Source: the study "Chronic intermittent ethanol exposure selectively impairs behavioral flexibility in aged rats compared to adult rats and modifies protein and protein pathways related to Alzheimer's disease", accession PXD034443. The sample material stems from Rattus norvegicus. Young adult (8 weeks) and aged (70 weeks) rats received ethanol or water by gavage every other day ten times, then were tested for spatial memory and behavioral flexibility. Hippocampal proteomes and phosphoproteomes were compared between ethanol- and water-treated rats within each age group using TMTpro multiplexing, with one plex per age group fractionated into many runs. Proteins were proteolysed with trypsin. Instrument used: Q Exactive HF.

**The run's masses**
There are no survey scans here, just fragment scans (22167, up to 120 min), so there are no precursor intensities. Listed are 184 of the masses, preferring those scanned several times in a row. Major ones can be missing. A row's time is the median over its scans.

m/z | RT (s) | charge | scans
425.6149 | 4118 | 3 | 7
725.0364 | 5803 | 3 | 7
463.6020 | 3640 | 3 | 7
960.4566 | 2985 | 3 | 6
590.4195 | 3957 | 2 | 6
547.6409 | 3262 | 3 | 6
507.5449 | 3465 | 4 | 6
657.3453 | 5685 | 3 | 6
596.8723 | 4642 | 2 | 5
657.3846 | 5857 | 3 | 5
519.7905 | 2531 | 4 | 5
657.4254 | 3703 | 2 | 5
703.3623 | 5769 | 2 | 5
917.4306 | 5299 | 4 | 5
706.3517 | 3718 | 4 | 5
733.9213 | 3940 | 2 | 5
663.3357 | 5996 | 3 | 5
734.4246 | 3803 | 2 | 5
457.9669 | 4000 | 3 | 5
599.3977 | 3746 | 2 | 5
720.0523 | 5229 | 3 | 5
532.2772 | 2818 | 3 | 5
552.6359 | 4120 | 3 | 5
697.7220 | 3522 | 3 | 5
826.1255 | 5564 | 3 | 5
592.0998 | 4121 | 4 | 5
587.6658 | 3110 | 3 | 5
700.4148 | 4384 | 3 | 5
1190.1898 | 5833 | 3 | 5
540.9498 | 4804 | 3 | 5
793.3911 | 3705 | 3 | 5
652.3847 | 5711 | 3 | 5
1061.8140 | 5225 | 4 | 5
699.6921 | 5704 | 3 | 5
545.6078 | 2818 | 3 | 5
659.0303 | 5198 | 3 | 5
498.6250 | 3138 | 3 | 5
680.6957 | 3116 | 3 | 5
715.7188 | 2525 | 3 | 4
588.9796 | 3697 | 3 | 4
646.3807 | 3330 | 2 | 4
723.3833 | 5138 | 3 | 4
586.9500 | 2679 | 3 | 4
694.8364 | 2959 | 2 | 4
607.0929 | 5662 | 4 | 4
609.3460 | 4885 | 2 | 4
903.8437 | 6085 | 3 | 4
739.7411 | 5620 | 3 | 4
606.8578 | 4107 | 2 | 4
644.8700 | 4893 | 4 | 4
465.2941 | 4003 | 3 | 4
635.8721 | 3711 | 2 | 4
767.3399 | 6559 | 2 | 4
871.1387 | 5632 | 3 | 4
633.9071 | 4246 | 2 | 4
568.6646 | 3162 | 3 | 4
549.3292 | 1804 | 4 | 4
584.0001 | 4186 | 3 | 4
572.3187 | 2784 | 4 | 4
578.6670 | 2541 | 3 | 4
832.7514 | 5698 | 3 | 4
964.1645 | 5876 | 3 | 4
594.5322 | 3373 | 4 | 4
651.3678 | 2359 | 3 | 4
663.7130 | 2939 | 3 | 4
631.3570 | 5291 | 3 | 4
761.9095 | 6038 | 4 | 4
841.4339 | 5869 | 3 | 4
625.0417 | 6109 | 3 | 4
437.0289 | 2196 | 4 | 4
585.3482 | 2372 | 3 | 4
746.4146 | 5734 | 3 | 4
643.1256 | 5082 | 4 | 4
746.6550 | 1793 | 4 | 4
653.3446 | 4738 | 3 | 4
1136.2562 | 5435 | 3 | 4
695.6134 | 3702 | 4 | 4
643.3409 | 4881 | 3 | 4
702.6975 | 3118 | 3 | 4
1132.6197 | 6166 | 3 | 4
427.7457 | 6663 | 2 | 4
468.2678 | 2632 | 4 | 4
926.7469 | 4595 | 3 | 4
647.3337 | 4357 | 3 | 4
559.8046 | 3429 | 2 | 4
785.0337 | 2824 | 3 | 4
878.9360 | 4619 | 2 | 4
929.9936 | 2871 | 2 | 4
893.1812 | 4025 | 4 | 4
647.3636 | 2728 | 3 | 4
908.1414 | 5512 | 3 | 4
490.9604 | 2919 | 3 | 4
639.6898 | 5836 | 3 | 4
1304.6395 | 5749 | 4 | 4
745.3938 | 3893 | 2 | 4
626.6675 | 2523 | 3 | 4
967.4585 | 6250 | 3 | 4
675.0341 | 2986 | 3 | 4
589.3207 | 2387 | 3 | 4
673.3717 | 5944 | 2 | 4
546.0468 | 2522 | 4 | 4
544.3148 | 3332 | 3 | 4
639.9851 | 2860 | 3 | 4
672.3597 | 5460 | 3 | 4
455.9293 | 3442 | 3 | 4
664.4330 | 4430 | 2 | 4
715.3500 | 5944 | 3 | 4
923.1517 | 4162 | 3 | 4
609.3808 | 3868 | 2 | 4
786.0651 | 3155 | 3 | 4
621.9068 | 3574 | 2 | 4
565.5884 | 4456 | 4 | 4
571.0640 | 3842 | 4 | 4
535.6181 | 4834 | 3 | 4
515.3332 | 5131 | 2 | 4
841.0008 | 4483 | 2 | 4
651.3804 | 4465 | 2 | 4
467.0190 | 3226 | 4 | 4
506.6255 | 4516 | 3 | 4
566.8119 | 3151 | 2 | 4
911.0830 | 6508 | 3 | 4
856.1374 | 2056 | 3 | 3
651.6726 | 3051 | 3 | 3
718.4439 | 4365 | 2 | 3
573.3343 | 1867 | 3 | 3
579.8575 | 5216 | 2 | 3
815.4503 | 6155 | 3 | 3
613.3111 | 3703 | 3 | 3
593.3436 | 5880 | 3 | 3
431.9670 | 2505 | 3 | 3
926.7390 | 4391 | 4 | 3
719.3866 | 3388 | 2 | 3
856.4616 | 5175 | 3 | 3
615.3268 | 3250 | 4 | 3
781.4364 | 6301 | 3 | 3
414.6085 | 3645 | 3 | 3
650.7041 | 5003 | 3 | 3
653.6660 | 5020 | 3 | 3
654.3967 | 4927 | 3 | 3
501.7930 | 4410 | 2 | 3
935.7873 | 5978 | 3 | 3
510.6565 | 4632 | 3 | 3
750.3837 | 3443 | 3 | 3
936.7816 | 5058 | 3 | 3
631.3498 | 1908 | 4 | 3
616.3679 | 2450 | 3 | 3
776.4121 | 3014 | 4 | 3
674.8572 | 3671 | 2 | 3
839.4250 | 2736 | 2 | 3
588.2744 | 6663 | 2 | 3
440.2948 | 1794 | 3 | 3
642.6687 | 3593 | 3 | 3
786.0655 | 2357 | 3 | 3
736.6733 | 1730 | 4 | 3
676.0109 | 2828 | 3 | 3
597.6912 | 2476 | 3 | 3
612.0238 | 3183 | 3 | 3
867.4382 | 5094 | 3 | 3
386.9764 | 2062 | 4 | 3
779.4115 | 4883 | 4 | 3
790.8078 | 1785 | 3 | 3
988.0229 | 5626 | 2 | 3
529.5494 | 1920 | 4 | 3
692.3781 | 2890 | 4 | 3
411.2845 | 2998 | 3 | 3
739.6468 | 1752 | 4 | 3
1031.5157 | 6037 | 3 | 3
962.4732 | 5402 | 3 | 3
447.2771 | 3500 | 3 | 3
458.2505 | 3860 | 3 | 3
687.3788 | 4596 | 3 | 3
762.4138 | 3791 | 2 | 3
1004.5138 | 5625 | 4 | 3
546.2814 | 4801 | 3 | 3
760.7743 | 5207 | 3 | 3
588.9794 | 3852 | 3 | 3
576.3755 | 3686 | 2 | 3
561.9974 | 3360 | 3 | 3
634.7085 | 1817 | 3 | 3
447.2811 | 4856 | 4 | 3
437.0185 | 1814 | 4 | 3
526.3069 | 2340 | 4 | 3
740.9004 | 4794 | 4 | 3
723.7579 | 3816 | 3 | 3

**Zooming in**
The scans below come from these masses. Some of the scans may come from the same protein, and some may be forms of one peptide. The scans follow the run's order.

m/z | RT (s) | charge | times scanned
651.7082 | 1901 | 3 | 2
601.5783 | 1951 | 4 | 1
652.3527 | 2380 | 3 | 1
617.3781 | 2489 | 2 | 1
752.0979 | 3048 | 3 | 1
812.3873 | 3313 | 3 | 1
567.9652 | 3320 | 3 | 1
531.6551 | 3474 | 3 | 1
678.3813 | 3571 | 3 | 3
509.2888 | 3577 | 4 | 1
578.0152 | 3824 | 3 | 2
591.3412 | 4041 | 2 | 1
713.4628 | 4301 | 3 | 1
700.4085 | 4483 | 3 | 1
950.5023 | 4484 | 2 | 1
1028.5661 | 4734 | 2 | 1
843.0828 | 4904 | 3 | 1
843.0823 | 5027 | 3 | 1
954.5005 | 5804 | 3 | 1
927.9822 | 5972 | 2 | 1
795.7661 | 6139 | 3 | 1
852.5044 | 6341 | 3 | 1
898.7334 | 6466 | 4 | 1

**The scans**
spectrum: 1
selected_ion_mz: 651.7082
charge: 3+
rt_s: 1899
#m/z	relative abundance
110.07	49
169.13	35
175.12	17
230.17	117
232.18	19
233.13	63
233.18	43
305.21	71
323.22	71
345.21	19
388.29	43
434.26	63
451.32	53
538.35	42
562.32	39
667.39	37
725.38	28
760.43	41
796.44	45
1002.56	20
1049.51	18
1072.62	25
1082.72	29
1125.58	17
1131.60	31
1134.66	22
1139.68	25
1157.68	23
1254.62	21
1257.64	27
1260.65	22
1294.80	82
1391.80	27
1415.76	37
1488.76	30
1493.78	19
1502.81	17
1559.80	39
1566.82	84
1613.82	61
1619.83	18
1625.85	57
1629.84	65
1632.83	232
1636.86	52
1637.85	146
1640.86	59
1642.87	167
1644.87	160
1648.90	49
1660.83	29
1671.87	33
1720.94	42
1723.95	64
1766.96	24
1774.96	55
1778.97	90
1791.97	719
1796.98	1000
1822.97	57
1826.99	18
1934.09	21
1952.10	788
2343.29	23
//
Assignment: (+304.21)-EQYK(+304.21)EESK(+304.21) - fairly confident, 90%
Ion assignments: 451.32: y1 | 538.35: y2 | 667.39: y3 | 796.44: y4 | 1391.80: y6 | 760.43: y7^2 | 434.26: b1 | 562.32: b2 | 725.38: b3 | 1157.68: b4 | 1415.76: b6 | 1502.81: b7 | 1139.68: b4-18 | 305.21: intact tag

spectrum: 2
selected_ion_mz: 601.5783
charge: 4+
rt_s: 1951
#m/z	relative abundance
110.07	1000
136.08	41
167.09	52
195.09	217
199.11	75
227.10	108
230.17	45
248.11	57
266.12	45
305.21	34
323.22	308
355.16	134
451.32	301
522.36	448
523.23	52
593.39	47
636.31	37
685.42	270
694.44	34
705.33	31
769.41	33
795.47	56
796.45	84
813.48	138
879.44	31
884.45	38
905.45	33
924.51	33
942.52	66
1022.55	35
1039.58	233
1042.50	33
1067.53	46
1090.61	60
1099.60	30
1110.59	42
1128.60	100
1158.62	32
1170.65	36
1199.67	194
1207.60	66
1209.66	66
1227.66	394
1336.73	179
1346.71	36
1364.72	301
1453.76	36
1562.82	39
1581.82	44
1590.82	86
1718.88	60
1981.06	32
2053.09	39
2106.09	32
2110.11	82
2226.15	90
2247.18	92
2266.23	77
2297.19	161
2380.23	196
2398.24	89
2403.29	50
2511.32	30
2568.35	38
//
Assignment: (+304.21)-HGAGAEISTVHPEQYAK(+304.21) - confident, 99%
Ion assignments: 451.32: y1 | 522.36: y2 | 685.42: y3 | 813.48: y4 | 942.52: y5 | 1039.58: y6 | 1128.60: b9 | 1227.66: b10 | 1364.72: b11 | 1590.82: b13 | 1718.88: b14 | 795.47: y4-18 | 796.45: y4-17 | 924.51: y5-18 | 1022.55: y6-17 | 1158.62: y7-18 | 1110.59: b9-18 | 1209.66: b10-18 | 1346.71: b11-18 | 1199.67: a10 | 1336.73: a11 | 1562.82: a13 | 2403.29: p | 199.11: internal PE-28 | 227.10: internal PE | 355.16: internal PEQ | 110.07: imm. H | 136.08: imm. Y | 305.21: intact tag

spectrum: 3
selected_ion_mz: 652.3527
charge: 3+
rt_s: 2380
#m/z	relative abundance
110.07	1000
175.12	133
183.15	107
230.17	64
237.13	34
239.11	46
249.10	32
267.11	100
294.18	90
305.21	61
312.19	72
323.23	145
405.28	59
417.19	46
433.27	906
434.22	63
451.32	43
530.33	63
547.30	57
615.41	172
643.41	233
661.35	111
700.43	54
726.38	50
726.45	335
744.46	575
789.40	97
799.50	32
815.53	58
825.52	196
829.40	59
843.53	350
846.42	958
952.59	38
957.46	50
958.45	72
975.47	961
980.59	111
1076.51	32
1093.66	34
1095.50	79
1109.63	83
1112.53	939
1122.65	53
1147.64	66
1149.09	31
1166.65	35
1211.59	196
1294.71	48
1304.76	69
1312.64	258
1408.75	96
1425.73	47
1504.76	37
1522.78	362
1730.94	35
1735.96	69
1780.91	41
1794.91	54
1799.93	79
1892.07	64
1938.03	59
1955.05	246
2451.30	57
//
Assignment: (+304.21)-QPITVHEGQNIC(+57.02)VR - confident, 99%
Ion assignments: 175.12: y1 | 434.22: y3 | 547.30: y4 | 661.35: y5 | 789.40: y6 | 846.42: y7 | 975.47: y8 | 1112.53: y9 | 1211.59: y10 | 1312.64: y11 | 1425.73: y12 | 1522.78: y13 | 433.27: b1 | 530.33: b2 | 643.41: b3 | 744.46: b4 | 843.53: b5 | 980.59: b6 | 1109.63: b7 | 1166.65: b8 | 1294.71: b9 | 1408.75: b10 | 417.19: y3-17 | 829.40: y7-17 | 957.46: y8-18 | 958.45: y8-17 | 1095.50: y9-17 | 1504.76: y13-18 | 726.45: b4-18 | 825.52: b5-18 | 405.28: a1 | 615.41: a3 | 815.53: a5 | 952.59: a6 | 1955.05: p | 237.13: internal VH | 239.11: internal HE-28 | 249.10: internal HE-18 | 267.11: internal HE | 294.18: internal PIT-18 | 312.19: internal PIT | 110.07: imm. H | 305.21: intact tag

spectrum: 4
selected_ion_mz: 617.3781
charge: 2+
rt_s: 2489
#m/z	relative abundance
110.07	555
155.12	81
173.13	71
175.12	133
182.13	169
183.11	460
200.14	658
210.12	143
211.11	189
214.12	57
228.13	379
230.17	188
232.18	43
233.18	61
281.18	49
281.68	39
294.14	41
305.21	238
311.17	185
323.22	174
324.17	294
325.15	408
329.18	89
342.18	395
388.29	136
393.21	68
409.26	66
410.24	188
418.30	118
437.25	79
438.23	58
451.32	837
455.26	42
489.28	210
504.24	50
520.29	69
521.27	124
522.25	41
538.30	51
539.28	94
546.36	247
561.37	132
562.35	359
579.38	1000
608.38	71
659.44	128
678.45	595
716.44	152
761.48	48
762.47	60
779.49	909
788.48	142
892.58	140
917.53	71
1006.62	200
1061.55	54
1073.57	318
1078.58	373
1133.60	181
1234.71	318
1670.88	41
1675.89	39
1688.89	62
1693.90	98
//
Assignment: QVNITVQK(+304.21) - confident, 99%
Ion assignments: 451.32: y1 | 579.38: y2 | 678.45: y3 | 779.49: y4 | 892.58: y5 | 1006.62: y6 | 228.13: b2 | 342.18: b3 | 455.26: b4 | 561.37: y2-18 | 562.35: y2-17 | 761.48: y4-18 | 762.47: y4-17 | 210.12: b2-18 | 211.11: b2-17 | 324.17: b3-18 | 325.15: b3-17 | 437.25: b4-18 | 438.23: b4-17 | 538.30: b5-18 | 539.28: b5-17 | 200.14: a2 | 608.38: p-18^2 | 214.12: internal VN | 311.17: internal NIT-18 | 329.18: internal NIT | 305.21: intact tag

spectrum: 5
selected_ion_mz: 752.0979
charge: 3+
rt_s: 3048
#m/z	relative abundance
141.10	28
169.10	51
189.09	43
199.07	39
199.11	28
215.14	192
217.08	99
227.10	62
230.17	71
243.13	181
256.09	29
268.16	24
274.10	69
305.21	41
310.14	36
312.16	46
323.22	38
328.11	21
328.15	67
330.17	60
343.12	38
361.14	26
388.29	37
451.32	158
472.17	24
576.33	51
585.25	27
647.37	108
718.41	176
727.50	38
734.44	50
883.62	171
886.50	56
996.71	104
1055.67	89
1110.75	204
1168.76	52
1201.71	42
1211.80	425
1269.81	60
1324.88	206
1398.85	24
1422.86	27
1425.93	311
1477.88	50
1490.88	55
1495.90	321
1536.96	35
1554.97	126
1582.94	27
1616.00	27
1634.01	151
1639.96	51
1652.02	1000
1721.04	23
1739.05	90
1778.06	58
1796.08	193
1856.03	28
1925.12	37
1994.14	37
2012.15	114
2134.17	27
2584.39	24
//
Assignment: LESEGSPETLTNLK(+304.21)K(+304.21) - confident, 99%
Ion assignments: 451.32: y1 | 883.62: y2 | 996.71: y3 | 1110.75: y4 | 1211.80: y5 | 1324.88: y6 | 1425.93: y7 | 1554.97: y8 | 1652.02: y9 | 1739.05: y10 | 1796.08: y11 | 1925.12: y12 | 2012.15: y13 | 243.13: b2 | 330.17: b3 | 1536.96: y8-18 | 1634.01: y9-18 | 1721.04: y10-18 | 1778.06: y11-18 | 1994.14: y13-18 | 312.16: b3-18 | 585.25: b6-18 | 215.14: a2 | 189.09: internal ES-28 | 199.07: internal ES-18 | 199.11: internal PE-28 | 217.08: internal ES | 227.10: internal PE | 256.09: internal SEG-18 | 274.10: internal SEG | 310.14: internal PET-18 | 328.15: internal PET | 361.14: internal SEGS | 305.21: intact tag

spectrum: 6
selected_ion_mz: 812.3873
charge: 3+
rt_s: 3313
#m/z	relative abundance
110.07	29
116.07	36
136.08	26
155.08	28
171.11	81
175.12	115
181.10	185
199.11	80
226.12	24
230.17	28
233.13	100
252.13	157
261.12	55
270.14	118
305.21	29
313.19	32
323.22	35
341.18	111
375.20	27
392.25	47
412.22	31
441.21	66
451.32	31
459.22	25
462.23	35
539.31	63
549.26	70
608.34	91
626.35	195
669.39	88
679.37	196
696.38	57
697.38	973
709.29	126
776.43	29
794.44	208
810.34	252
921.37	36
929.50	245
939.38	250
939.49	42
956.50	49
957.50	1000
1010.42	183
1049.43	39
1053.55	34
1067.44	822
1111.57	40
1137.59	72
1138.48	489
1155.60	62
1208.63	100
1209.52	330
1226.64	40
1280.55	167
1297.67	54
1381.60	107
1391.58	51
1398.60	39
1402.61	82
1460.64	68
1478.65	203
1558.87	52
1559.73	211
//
Assignment: (+304.21)-SFSAPYPTAAAGAETC(+57.02)SSAER - confident, 99%
Ion assignments: 175.12: y1 | 375.20: y3 | 462.23: y4 | 549.26: y5 | 709.29: y6 | 810.34: y7 | 939.38: y8 | 1010.42: y9 | 1067.44: y10 | 1138.48: y11 | 1209.52: y12 | 1280.55: y13 | 1381.60: y14 | 1478.65: y15 | 392.25: b1 | 539.31: b2 | 626.35: b3 | 697.38: b4 | 794.44: b5 | 957.50: b6 | 1155.60: b8 | 1226.64: b9 | 1297.67: b10 | 921.37: y8-18 | 1049.43: y10-18 | 1460.64: y15-18 | 608.34: b3-18 | 679.37: b4-18 | 776.43: b5-18 | 939.49: b6-18 | 1137.59: b8-18 | 1208.63: b9-18 | 669.39: a4 | 929.50: a6 | 171.11: internal PT-28 | 181.10: internal PT-18 | 199.11: internal PT | 233.13: internal PY-28 | 252.13: internal PTA-18 | 261.12: internal PY | 270.14: internal PTA | 341.18: internal PTAA | 412.22: internal PTAAA | 459.22: internal PYPT | 136.08: imm. Y | 305.21: intact tag

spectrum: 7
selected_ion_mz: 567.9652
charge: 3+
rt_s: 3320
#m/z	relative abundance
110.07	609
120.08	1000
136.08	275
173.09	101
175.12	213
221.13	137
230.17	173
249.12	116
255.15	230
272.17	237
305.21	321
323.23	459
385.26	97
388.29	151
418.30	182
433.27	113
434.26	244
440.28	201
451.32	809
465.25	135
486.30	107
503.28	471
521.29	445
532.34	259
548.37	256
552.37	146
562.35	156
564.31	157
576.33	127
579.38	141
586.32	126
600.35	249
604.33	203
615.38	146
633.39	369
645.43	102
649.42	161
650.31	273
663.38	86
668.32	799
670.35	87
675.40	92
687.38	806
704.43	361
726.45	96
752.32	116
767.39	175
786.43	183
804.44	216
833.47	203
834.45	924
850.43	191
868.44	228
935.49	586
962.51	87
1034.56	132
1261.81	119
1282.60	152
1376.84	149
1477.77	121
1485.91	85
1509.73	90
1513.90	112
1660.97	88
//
Assignment: (+304.21)-ESM(+15.99)VTFSNTLPR - confident, 99%
Ion assignments: 175.12: y1 | 272.17: y2 | 385.26: y3 | 486.30: y4 | 600.35: y5 | 687.38: y6 | 834.45: y7 | 935.49: y8 | 1034.56: y9 | 434.26: b1 | 521.29: b2 | 668.32: b3 | 767.39: b4 | 868.44: b5 | 255.15: y2-17 | 670.35: y6-17 | 503.28: b2-18 | 604.33: b3-64 | 650.31: b3-18 | 804.44: b5-64 | 850.43: b5-18 | 221.13: internal TF-28 | 249.12: internal TF | 120.08: imm. F | 305.21: intact tag

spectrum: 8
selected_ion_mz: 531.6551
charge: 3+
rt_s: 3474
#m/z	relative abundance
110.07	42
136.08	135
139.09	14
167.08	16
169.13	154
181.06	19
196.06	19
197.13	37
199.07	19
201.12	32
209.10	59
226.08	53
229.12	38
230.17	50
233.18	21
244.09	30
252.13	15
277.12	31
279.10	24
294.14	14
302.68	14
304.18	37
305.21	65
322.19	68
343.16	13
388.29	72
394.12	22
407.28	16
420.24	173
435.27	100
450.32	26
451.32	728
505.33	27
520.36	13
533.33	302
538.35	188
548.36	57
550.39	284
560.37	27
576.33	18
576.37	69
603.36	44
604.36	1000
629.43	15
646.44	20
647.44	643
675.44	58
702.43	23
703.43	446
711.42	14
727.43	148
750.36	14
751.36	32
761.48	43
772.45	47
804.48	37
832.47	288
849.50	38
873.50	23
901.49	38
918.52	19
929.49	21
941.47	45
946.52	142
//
Assignment: (+304.21)-DLAVENPVK(+304.21) - confident, 99%
Ion assignments: 451.32: y1 | 550.39: y2 | 647.44: y3 | 761.48: y4 | 420.24: b1 | 533.33: b2 | 604.36: b3 | 703.43: b4 | 832.47: b5 | 946.52: b6 | 629.43: y3-18 | 873.50: y5-17 | 929.49: b6-17 | 505.33: a2 | 576.37: a3 | 675.44: a4 | 804.48: a5 | 918.52: a6 | 169.13: internal PV-28 | 197.13: internal PV | 201.12: internal VE-28 | 226.08: internal EN-18 | 229.12: internal VE | 244.09: internal EN | 343.16: internal VEN | 305.21: intact tag

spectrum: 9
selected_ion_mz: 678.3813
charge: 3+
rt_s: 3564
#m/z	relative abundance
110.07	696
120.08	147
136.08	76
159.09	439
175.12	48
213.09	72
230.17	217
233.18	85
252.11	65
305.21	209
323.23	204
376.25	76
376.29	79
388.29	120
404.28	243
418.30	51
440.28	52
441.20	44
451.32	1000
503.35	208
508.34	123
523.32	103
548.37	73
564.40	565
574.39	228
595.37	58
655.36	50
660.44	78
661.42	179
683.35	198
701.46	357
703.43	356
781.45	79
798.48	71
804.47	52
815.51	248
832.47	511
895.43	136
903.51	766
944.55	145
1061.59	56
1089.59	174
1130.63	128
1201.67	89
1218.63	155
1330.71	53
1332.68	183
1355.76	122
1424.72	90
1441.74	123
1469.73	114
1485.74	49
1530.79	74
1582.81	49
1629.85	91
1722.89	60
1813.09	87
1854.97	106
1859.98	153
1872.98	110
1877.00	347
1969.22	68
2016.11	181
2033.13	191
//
Assignment: (+304.21)-VVAEEAWENHLK(+304.21) - confident, 99%
Ion assignments: 451.32: y1 | 564.40: y2 | 701.46: y3 | 815.51: y4 | 944.55: y5 | 1130.63: y6 | 1201.67: y7 | 1330.71: y8 | 1530.79: y10 | 1629.85: y11 | 404.28: b1 | 503.35: b2 | 574.39: b3 | 703.43: b4 | 832.47: b5 | 903.51: b6 | 1089.59: b7 | 1218.63: b8 | 1332.68: b9 | 1469.73: b10 | 1582.81: b11 | 798.48: y4-17 | 1441.74: y9-18 | 376.29: a1 | 804.47: a5 | 1061.59: a7 | 2033.13: p | 252.11: internal NH | 110.07: imm. H | 159.09: imm. W | 305.21: intact tag

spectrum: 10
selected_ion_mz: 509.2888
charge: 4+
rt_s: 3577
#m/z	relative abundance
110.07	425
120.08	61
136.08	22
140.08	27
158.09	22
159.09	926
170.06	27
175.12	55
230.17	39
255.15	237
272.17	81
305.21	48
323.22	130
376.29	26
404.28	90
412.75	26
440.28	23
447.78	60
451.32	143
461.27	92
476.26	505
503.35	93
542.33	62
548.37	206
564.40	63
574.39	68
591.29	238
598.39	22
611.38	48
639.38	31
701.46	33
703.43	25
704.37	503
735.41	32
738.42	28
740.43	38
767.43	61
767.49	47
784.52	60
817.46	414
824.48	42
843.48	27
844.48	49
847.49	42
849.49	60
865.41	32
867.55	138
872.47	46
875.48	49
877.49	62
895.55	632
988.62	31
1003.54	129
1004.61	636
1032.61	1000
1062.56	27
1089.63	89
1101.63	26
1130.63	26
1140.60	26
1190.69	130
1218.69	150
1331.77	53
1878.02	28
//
Assignment: (+304.21)-VVAEEAWENHLK(+304.21) selected as M+1 - fairly confident, 95%
Ion assignments: 451.32: y1 | 564.40: y2 | 701.46: y3 | 1130.63: y6 | 404.28: b1 | 503.35: b2 | 574.39: b3 | 703.43: b4 | 376.29: a1 | 110.07: imm. H | 159.09: imm. W | 305.21: intact tag

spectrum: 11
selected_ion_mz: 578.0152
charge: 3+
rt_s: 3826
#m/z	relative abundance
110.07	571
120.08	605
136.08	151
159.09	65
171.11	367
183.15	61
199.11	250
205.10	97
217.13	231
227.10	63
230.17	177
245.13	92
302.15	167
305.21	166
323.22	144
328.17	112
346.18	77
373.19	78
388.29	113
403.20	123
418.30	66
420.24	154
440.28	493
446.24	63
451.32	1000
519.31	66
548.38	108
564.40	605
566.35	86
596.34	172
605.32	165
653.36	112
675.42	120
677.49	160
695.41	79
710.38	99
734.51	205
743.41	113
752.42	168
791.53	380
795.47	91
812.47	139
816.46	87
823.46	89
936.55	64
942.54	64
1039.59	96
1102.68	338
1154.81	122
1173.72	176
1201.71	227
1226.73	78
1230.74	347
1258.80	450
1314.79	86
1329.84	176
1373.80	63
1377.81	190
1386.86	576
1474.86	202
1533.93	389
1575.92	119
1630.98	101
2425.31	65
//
Assignment: unknown

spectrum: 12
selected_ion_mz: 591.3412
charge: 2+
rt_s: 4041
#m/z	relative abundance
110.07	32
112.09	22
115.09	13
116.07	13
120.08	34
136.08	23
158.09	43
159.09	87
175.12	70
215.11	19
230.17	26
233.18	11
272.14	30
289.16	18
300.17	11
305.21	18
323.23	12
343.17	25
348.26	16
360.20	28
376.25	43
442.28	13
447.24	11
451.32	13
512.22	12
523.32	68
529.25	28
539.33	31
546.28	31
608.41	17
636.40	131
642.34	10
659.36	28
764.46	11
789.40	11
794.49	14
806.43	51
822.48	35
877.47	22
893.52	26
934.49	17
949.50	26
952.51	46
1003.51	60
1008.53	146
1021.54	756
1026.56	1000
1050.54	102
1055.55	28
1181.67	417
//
Assignment: (+304.21)-AFLWAGGR - confident, 99%
Ion assignments: 175.12: y1 | 289.16: y3 | 360.20: y4 | 546.28: y5 | 659.36: y6 | 806.43: y7 | 376.25: b1 | 523.32: b2 | 636.40: b3 | 822.48: b4 | 893.52: b5 | 158.09: y1-17 | 215.11: y2-17 | 272.14: y3-17 | 343.17: y4-17 | 529.25: y5-17 | 642.34: y6-17 | 789.40: y7-17 | 348.26: a1 | 608.41: a3 | 794.49: a4 | 1181.67: p | 447.24: internal FLW | 112.09: imm. R-17 | 120.08: imm. F | 159.09: imm. W | 305.21: intact tag

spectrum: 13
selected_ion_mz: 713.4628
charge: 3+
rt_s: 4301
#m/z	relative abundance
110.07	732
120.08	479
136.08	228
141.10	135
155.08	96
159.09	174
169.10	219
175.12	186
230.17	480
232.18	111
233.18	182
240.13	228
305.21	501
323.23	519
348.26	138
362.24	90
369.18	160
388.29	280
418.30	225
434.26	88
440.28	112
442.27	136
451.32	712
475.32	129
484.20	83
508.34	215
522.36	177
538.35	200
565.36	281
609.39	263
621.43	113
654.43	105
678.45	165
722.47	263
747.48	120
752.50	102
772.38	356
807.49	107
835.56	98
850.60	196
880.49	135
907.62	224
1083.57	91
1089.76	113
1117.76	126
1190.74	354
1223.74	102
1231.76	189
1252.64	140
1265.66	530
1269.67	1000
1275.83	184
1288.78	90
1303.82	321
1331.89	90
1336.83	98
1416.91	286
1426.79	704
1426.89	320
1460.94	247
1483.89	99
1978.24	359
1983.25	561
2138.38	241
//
Assignment: (+304.21)-GIK(+304.21)PITLELGGK(+304.21) - confident, 99%
Ion assignments: 451.32: y1 | 508.34: y2 | 565.36: y3 | 678.45: y4 | 807.49: y5 | 1231.76: y9 | 362.24: b1 | 475.32: b2 | 907.62: b3 | 1117.76: b5 | 1331.89: b7 | 1460.94: b8 | 1089.76: a5 | 2138.38: p | 305.21: intact tag

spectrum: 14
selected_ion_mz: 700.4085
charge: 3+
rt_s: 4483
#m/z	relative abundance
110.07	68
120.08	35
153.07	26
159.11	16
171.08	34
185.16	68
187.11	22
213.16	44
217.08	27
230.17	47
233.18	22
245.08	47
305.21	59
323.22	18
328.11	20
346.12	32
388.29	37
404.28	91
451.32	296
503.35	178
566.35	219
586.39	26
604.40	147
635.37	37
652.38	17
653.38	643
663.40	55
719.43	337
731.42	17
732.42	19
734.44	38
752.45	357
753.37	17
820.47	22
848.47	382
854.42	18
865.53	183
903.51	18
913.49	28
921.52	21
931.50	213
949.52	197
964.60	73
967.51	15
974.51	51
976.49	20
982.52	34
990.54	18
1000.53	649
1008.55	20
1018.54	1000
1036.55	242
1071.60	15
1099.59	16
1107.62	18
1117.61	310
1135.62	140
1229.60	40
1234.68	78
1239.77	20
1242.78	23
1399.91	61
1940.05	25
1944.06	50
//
Assignment: (+304.21)-VVTDETSVVLVSDK(+304.21) - confident, 99%
Ion assignments: 451.32: y1 | 566.35: y2 | 653.38: y3 | 752.45: y4 | 865.53: y5 | 964.60: y6 | 404.28: b1 | 503.35: b2 | 604.40: b3 | 719.43: b4 | 848.47: b5 | 949.52: b6 | 1036.55: b7 | 1135.62: b8 | 1234.68: b9 | 635.37: y3-18 | 734.44: y4-18 | 586.39: b3-18 | 931.50: b6-18 | 1018.54: b7-18 | 1117.61: b8-18 | 820.47: a5 | 921.52: a6 | 1008.55: a7 | 1107.62: a8 | 159.11: internal SV-28 | 185.16: internal VL-28 | 187.11: internal SV | 213.16: internal VL | 217.08: internal TD | 245.08: internal DE | 328.11: internal TDE-18 | 346.12: internal TDE | 305.21: intact tag

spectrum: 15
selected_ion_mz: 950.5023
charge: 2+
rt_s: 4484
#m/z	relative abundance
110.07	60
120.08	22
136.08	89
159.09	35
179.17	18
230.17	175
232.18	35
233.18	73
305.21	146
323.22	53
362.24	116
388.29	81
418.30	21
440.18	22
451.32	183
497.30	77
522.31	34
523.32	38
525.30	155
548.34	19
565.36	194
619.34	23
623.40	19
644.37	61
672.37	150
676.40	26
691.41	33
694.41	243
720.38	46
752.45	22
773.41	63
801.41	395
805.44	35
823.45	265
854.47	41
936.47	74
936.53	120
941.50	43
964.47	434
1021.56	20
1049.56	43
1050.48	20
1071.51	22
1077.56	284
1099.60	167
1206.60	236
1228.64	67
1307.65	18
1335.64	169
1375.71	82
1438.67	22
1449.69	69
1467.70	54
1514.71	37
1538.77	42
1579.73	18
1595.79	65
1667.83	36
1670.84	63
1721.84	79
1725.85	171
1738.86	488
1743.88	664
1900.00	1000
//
Assignment: (+304.21)-GYFEYIEENK(+304.21) - confident, 99%
Ion assignments: 451.32: y1 | 565.36: y2 | 694.41: y3 | 823.45: y4 | 936.53: y5 | 1099.60: y6 | 1228.64: y7 | 1375.71: y8 | 1538.77: y9 | 362.24: b1 | 525.30: b2 | 672.37: b3 | 801.41: b4 | 964.47: b5 | 1077.56: b6 | 1206.60: b7 | 1335.64: b8 | 1449.69: b9 | 548.34: y2-17 | 676.40: y3-18 | 805.44: y4-18 | 497.30: a2 | 644.37: a3 | 773.41: a4 | 936.47: a5 | 1049.56: a6 | 1307.65: a8 | 941.50: p-18^2 | 1900.00: p | 440.18: internal YFE | 120.08: imm. F | 136.08: imm. Y | 305.21: intact tag

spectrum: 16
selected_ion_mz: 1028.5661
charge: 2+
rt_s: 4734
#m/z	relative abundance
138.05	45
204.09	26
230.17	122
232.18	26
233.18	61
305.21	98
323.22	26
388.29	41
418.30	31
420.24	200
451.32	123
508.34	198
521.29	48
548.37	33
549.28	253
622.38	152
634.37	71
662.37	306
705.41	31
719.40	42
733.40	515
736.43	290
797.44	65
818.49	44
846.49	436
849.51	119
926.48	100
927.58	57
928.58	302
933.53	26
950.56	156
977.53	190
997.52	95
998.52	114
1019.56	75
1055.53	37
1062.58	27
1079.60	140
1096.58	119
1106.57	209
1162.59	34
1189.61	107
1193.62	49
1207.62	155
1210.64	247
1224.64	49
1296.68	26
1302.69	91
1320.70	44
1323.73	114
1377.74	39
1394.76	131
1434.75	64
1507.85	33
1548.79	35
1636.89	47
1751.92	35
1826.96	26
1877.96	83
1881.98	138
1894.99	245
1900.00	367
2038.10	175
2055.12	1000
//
Assignment: (+304.21)-DEIAIMETINNGK(+304.21) - confident, 99%
Ion assignments: 451.32: y1 | 508.34: y2 | 622.38: y3 | 736.43: y4 | 849.51: y5 | 950.56: y6 | 1079.60: y7 | 1210.64: y8 | 1323.73: y9 | 1394.76: y10 | 1507.85: y11 | 1636.89: y12 | 420.24: b1 | 549.28: b2 | 662.37: b3 | 733.40: b4 | 846.49: b5 | 977.53: b6 | 1106.57: b7 | 1207.62: b8 | 1320.70: b9 | 1434.75: b10 | 1548.79: b11 | 719.40: y4-17 | 933.53: y6-17 | 1062.58: y7-17 | 1193.62: y8-17 | 1377.74: y10-17 | 1189.61: b8-18 | 1302.69: b9-18 | 521.29: a2 | 634.37: a3 | 705.41: a4 | 818.49: a5 | 1019.56: p-18^2 | 305.21: intact tag

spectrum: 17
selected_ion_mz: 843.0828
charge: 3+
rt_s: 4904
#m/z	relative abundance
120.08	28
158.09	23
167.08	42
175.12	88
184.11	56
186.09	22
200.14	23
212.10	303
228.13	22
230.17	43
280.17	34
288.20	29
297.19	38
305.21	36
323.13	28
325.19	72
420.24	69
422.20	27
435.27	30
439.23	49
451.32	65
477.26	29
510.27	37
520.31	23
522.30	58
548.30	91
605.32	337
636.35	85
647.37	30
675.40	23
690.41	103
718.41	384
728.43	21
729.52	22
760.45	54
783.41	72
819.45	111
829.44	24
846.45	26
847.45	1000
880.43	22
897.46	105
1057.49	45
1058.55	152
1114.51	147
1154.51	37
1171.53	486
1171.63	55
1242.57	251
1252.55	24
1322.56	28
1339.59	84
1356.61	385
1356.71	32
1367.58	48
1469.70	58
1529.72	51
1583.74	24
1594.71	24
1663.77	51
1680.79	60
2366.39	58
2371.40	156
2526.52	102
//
Assignment: (+304.21)-N(+0.98)GAGLEPNINAGGC(+57.02)NFNSFLR - confident, 99%
Ion assignments: 175.12: y1 | 288.20: y2 | 435.27: y3 | 522.30: y4 | 636.35: y5 | 783.41: y6 | 897.46: y7 | 1057.49: y8 | 1114.51: y9 | 1171.53: y10 | 1242.57: y11 | 1356.61: y12 | 1469.70: y13 | 1583.74: y14 | 1680.79: y15 | 420.24: b1 | 477.26: b2 | 548.30: b3 | 605.32: b4 | 718.41: b5 | 847.45: b6 | 1058.55: b8 | 1171.63: b9 | 1356.71: b11 | 158.09: y1-17 | 880.43: y7-17 | 1154.51: y10-17 | 1339.59: y12-17 | 1663.77: y15-17 | 829.44: b6-18 | 520.31: a3 | 690.41: a5 | 819.45: a6 | 184.11: internal PN-28 | 186.09: internal NA | 200.14: internal NI-28 | 212.10: internal PN | 228.13: internal NI | 325.19: internal PNI | 439.23: internal PNIN | 510.27: internal PNINA | 120.08: imm. F | 305.21: intact tag

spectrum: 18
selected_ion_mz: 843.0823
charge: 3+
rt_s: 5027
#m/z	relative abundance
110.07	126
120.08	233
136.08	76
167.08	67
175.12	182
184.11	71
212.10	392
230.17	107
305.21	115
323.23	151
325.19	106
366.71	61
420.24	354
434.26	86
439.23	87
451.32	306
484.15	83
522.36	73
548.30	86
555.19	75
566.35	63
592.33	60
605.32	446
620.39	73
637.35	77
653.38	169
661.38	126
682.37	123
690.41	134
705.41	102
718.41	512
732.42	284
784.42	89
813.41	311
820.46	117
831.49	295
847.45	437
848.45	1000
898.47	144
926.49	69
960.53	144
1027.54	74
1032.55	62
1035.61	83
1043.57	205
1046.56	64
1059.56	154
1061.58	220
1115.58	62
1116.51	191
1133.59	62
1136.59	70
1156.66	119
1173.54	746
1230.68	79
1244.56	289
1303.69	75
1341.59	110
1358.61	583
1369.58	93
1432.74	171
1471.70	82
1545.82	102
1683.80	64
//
The same precursor as scan 17, but 2 min later. Recurring here: that scan's b1, b3, b4, b5, b6 and y1.
Assignment: (+304.21)-N(+0.98)GAGLEPNINAGGC(+57.02)NFNSFLR - fairly confident, 85%; alternatively other - doubtful, 15%
Ion assignments: 175.12: y1 | 420.24: b1 | 548.30: b3 | 605.32: b4 | 718.41: b5 | 847.45: b6 | 926.49: b7-18 | 690.41: a5 | 325.19: internal PNI | 439.23: internal PNIN | 120.08: imm. F | 305.21: intact tag

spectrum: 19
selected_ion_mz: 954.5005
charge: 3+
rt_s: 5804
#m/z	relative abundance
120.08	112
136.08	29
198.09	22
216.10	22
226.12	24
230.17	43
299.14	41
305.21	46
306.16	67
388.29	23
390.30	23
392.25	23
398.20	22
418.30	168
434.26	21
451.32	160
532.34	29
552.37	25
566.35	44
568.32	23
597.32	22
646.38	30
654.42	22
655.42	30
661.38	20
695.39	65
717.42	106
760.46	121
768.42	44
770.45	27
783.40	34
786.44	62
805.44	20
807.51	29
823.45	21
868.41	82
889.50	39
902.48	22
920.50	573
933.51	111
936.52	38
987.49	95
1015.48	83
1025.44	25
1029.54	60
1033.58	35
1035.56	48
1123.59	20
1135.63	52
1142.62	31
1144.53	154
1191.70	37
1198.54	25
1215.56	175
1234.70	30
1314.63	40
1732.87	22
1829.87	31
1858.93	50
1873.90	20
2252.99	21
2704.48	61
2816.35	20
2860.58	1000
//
Assignment: (+304.21)-INNAC(+47.98)FEAVVVTNTIPQEDK(+304.21) - fairly confident, 90%
Ion assignments: 451.32: y1 | 566.35: y2 | 695.39: y3 | 823.45: y4 | 920.50: y5 | 1033.58: y6 | 418.30: b1 | 532.34: b2 | 646.38: b3 | 717.42: b4 | 868.41: b5 | 1015.48: b6 | 1144.53: b7 | 1215.56: b8 | 1314.63: b9 | 805.44: y4-18 | 902.48: y5-18 | 1198.54: b8-17 | 390.30: a1 | 987.49: a6 | 198.09: internal TN-18 | 216.10: internal TN | 226.12: internal PQ | 120.08: imm. F | 305.21: intact tag

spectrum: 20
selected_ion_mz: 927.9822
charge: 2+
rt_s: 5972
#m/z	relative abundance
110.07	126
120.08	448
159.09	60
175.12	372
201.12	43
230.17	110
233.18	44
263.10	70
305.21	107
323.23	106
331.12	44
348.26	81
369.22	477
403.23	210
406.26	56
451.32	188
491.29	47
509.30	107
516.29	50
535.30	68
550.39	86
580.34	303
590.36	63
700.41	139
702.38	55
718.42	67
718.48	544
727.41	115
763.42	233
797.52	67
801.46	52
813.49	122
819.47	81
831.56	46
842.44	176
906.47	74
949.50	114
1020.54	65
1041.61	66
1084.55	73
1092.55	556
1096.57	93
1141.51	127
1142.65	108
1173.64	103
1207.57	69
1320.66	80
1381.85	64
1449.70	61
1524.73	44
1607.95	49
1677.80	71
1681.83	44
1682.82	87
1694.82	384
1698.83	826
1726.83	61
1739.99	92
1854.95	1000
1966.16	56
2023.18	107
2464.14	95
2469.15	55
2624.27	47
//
Assignment: (+304.21)-TELDWFLQDLDR - confident, 99%
Ion assignments: 175.12: y1 | 403.23: y3 | 906.47: y7 | 1092.55: y8 | 1207.57: y9 | 1320.66: y10 | 1449.70: y11 | 406.26: b1 | 535.30: b2 | 763.42: b4 | 949.50: b5 | 1096.57: b6 | 1854.95: p | 120.08: imm. F | 159.09: imm. W | 305.21: intact tag

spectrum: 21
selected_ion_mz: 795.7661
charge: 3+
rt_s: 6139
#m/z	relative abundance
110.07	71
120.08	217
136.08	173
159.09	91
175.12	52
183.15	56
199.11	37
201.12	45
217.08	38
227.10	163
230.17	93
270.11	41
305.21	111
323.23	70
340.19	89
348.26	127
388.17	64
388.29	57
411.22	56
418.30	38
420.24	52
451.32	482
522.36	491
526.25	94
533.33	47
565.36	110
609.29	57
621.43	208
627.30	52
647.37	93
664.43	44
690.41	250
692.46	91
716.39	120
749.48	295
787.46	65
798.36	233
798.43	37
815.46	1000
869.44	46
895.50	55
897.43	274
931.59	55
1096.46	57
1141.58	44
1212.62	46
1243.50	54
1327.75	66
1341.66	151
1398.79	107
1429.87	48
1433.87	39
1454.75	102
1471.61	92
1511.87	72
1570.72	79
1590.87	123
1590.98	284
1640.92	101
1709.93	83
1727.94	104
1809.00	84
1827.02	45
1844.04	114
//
Assignment: (+304.21)-DLNC(+47.98)VPEIADTLGAVAK(+304.21) - fairly confident, 90%
Ion assignments: 451.32: y1 | 522.36: y2 | 621.43: y3 | 692.46: y4 | 749.48: y5 | 420.24: b1 | 533.33: b2 | 647.37: b3 | 798.36: b4 | 897.43: b5 | 869.44: a5 | 340.19: internal PEI | 411.22: internal PEIA | 526.25: internal PEIAD | 627.30: internal PEIADT | 305.21: intact tag

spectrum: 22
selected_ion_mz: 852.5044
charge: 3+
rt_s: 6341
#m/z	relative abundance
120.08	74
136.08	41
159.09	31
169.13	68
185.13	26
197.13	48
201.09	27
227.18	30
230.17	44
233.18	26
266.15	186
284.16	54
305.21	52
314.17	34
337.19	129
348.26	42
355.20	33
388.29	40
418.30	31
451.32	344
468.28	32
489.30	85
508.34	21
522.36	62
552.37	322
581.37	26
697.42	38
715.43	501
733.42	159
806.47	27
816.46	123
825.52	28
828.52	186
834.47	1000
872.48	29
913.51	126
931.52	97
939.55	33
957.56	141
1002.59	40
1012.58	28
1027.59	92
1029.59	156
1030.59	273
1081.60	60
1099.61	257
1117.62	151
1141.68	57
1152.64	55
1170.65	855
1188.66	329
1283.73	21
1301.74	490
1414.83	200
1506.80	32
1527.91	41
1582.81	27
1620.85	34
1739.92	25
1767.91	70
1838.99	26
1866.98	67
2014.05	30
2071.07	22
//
Assignment: (+304.21)-PSPFTPVSALLLAEIYTK(+304.21) - confident, 98%
Ion assignments: 451.32: y1 | 552.37: y2 | 715.43: y3 | 828.52: y4 | 957.56: y5 | 1141.68: y7 | 489.30: b2 | 733.42: b4 | 834.47: b5 | 931.52: b6 | 1030.59: b7 | 1117.62: b8 | 1188.66: b9 | 1301.74: b10 | 1414.83: b11 | 1527.91: b12 | 697.42: y3-18 | 939.55: y5-18 | 816.46: b5-18 | 913.51: b6-18 | 1012.58: b7-18 | 1099.61: b8-18 | 1170.65: b9-18 | 1283.73: b10-18 | 806.47: a5 | 1002.59: a7 | 169.13: internal PV-28 | 185.13: internal AL | 197.13: internal PV | 201.09: internal AE | 227.18: internal LL | 266.15: internal PVS-18 | 284.16: internal PVS | 314.17: internal LAE | 355.20: internal PVSA | 468.28: internal PVSAL | 581.37: internal PVSALL | 120.08: imm. F | 136.08: imm. Y | 305.21: intact tag

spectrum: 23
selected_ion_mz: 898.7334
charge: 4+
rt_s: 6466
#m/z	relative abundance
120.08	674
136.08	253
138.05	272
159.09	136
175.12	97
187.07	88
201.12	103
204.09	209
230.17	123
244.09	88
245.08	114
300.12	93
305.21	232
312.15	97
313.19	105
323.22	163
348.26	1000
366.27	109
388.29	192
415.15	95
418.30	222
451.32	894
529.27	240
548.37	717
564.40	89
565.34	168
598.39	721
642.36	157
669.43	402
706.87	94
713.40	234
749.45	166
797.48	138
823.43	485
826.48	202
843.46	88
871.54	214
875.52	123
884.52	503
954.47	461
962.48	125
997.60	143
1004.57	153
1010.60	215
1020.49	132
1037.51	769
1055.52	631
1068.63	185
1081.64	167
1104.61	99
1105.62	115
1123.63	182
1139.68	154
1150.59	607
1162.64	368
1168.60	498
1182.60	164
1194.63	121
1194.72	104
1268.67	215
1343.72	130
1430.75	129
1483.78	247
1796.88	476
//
Assignment: (+304.21)-IM(+15.99)SGNMTLVDELSGMQLAIQAAISQAFK(+304.21) - confident, 99%
Ion assignments: 451.32: y1 | 598.39: y2 | 669.43: y3 | 797.48: y4 | 884.52: y5 | 997.60: y6 | 1068.63: y7 | 1139.68: y8 | 1105.62: y18^2 | 418.30: b1 | 565.34: b2 | 823.43: b5 | 954.47: b6 | 1055.52: b7 | 1168.60: b8 | 1037.51: b7-18 | 1150.59: b8-18 | 201.12: internal LS | 245.08: internal DE | 313.19: internal QLA | 120.08: imm. F | 305.21: intact tag

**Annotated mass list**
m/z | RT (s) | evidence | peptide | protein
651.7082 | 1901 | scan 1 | (+304.21)-EQYK(+304.21)EESK(+304.21) | Hnrnpu
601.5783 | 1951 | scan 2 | (+304.21)-HGAGAEISTVHPEQYAK(+304.21) | Pip4k2c
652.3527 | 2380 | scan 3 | (+304.21)-QPITVHEGQNIC(+57.02)VR | Prmt5
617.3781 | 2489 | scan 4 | QVNITVQK(+304.21) | Hacd3
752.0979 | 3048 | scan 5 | LESEGSPETLTNLK(+304.21)K(+304.21) | Hacd3
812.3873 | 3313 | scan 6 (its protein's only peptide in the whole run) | (+304.21)-SFSAPYPTAAAGAETC(+57.02)SSAER | Dact3 (rests on one peptide)
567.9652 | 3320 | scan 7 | (+304.21)-ESM(+15.99)VTFSNTLPR | Plppr4
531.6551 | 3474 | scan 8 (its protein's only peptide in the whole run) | (+304.21)-DLAVENPVK(+304.21) | Bcs1l (rests on one peptide)
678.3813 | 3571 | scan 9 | (+304.21)-VVAEEAWENHLK(+304.21) | Usp15
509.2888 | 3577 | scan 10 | (+304.21)-VVAEEAWENHLK(+304.21) selected as M+1 | Usp15
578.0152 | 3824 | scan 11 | no label | -
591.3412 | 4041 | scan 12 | (+304.21)-AFLWAGGR | Hnrnpu
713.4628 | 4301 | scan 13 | (+304.21)-GIK(+304.21)PITLELGGK(+304.21) | Aldh9a1
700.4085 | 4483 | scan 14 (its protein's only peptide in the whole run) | (+304.21)-VVTDETSVVLVSDK(+304.21) | Ank1 (rests on one peptide)
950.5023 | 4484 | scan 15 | (+304.21)-GYFEYIEENK(+304.21) | Hnrnpu
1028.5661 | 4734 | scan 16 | (+304.21)-DEIAIMETINNGK(+304.21) | Aldh9a1
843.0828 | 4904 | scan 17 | (+304.21)-N(+0.98)GAGLEPNINAGGC(+57.02)NFNSFLR | Plppr4
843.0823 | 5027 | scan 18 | (+304.21)-N(+0.98)GAGLEPNINAGGC(+57.02)NFNSFLR | Plppr4
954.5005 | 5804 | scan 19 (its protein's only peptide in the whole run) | (+304.21)-INNAC(+47.98)FEAVVVTNTIPQEDK(+304.21) | Prps1 (rests on one peptide)
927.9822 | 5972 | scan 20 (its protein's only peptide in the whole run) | (+304.21)-TELDWFLQDLDR | Ttc3 (rests on one peptide)
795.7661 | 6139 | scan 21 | (+304.21)-DLNC(+47.98)VPEIADTLGAVAK(+304.21) | Prmt5
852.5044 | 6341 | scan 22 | (+304.21)-PSPFTPVSALLLAEIYTK(+304.21) | Aldh9a1
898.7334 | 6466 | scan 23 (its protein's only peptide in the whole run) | (+304.21)-IM(+15.99)SGNMTLVDELSGMQLAIQAAISQAFK(+304.21) | Lzic (rests on one peptide)

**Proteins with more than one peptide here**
- Scans 1, 12 and 15: 3 peptides of Heterogeneous nuclear ribonucleoprotein U (Hnrnpu, Q6IMY8). These scans cover residues 230-239, 291-298 and 641-648 of its 798 residues.
- Scans 3 and 21: 2 peptides of Protein arginine N-methyltransferase 5 (Prmt5, A6KGU5). These scans cover residues 19-35 and 588-601 of its 637 residues.
- Scans 4 and 5: 2 peptides of Very-long-chain (3R)-3-hydroxyacyl-CoA dehydratase (Hacd3, A6J5D7). These scans cover residues 77-84 and 133-147 of its 362 residues.
- Scans 7, 17 and 18: 2 peptides of Phospholipid phosphatase-related protein type 4 (Plppr4, Q7TMB7). These scans cover residues 154-174 and 409-420 of its 766 residues.
- Scans 13, 16 and 22: 3 peptides of 4-trimethylaminobutyraldehyde dehydrogenase (Aldh9a1, Q9JLJ3). These scans cover residues 89-101, 181-198 and 247-258 of its 494 residues.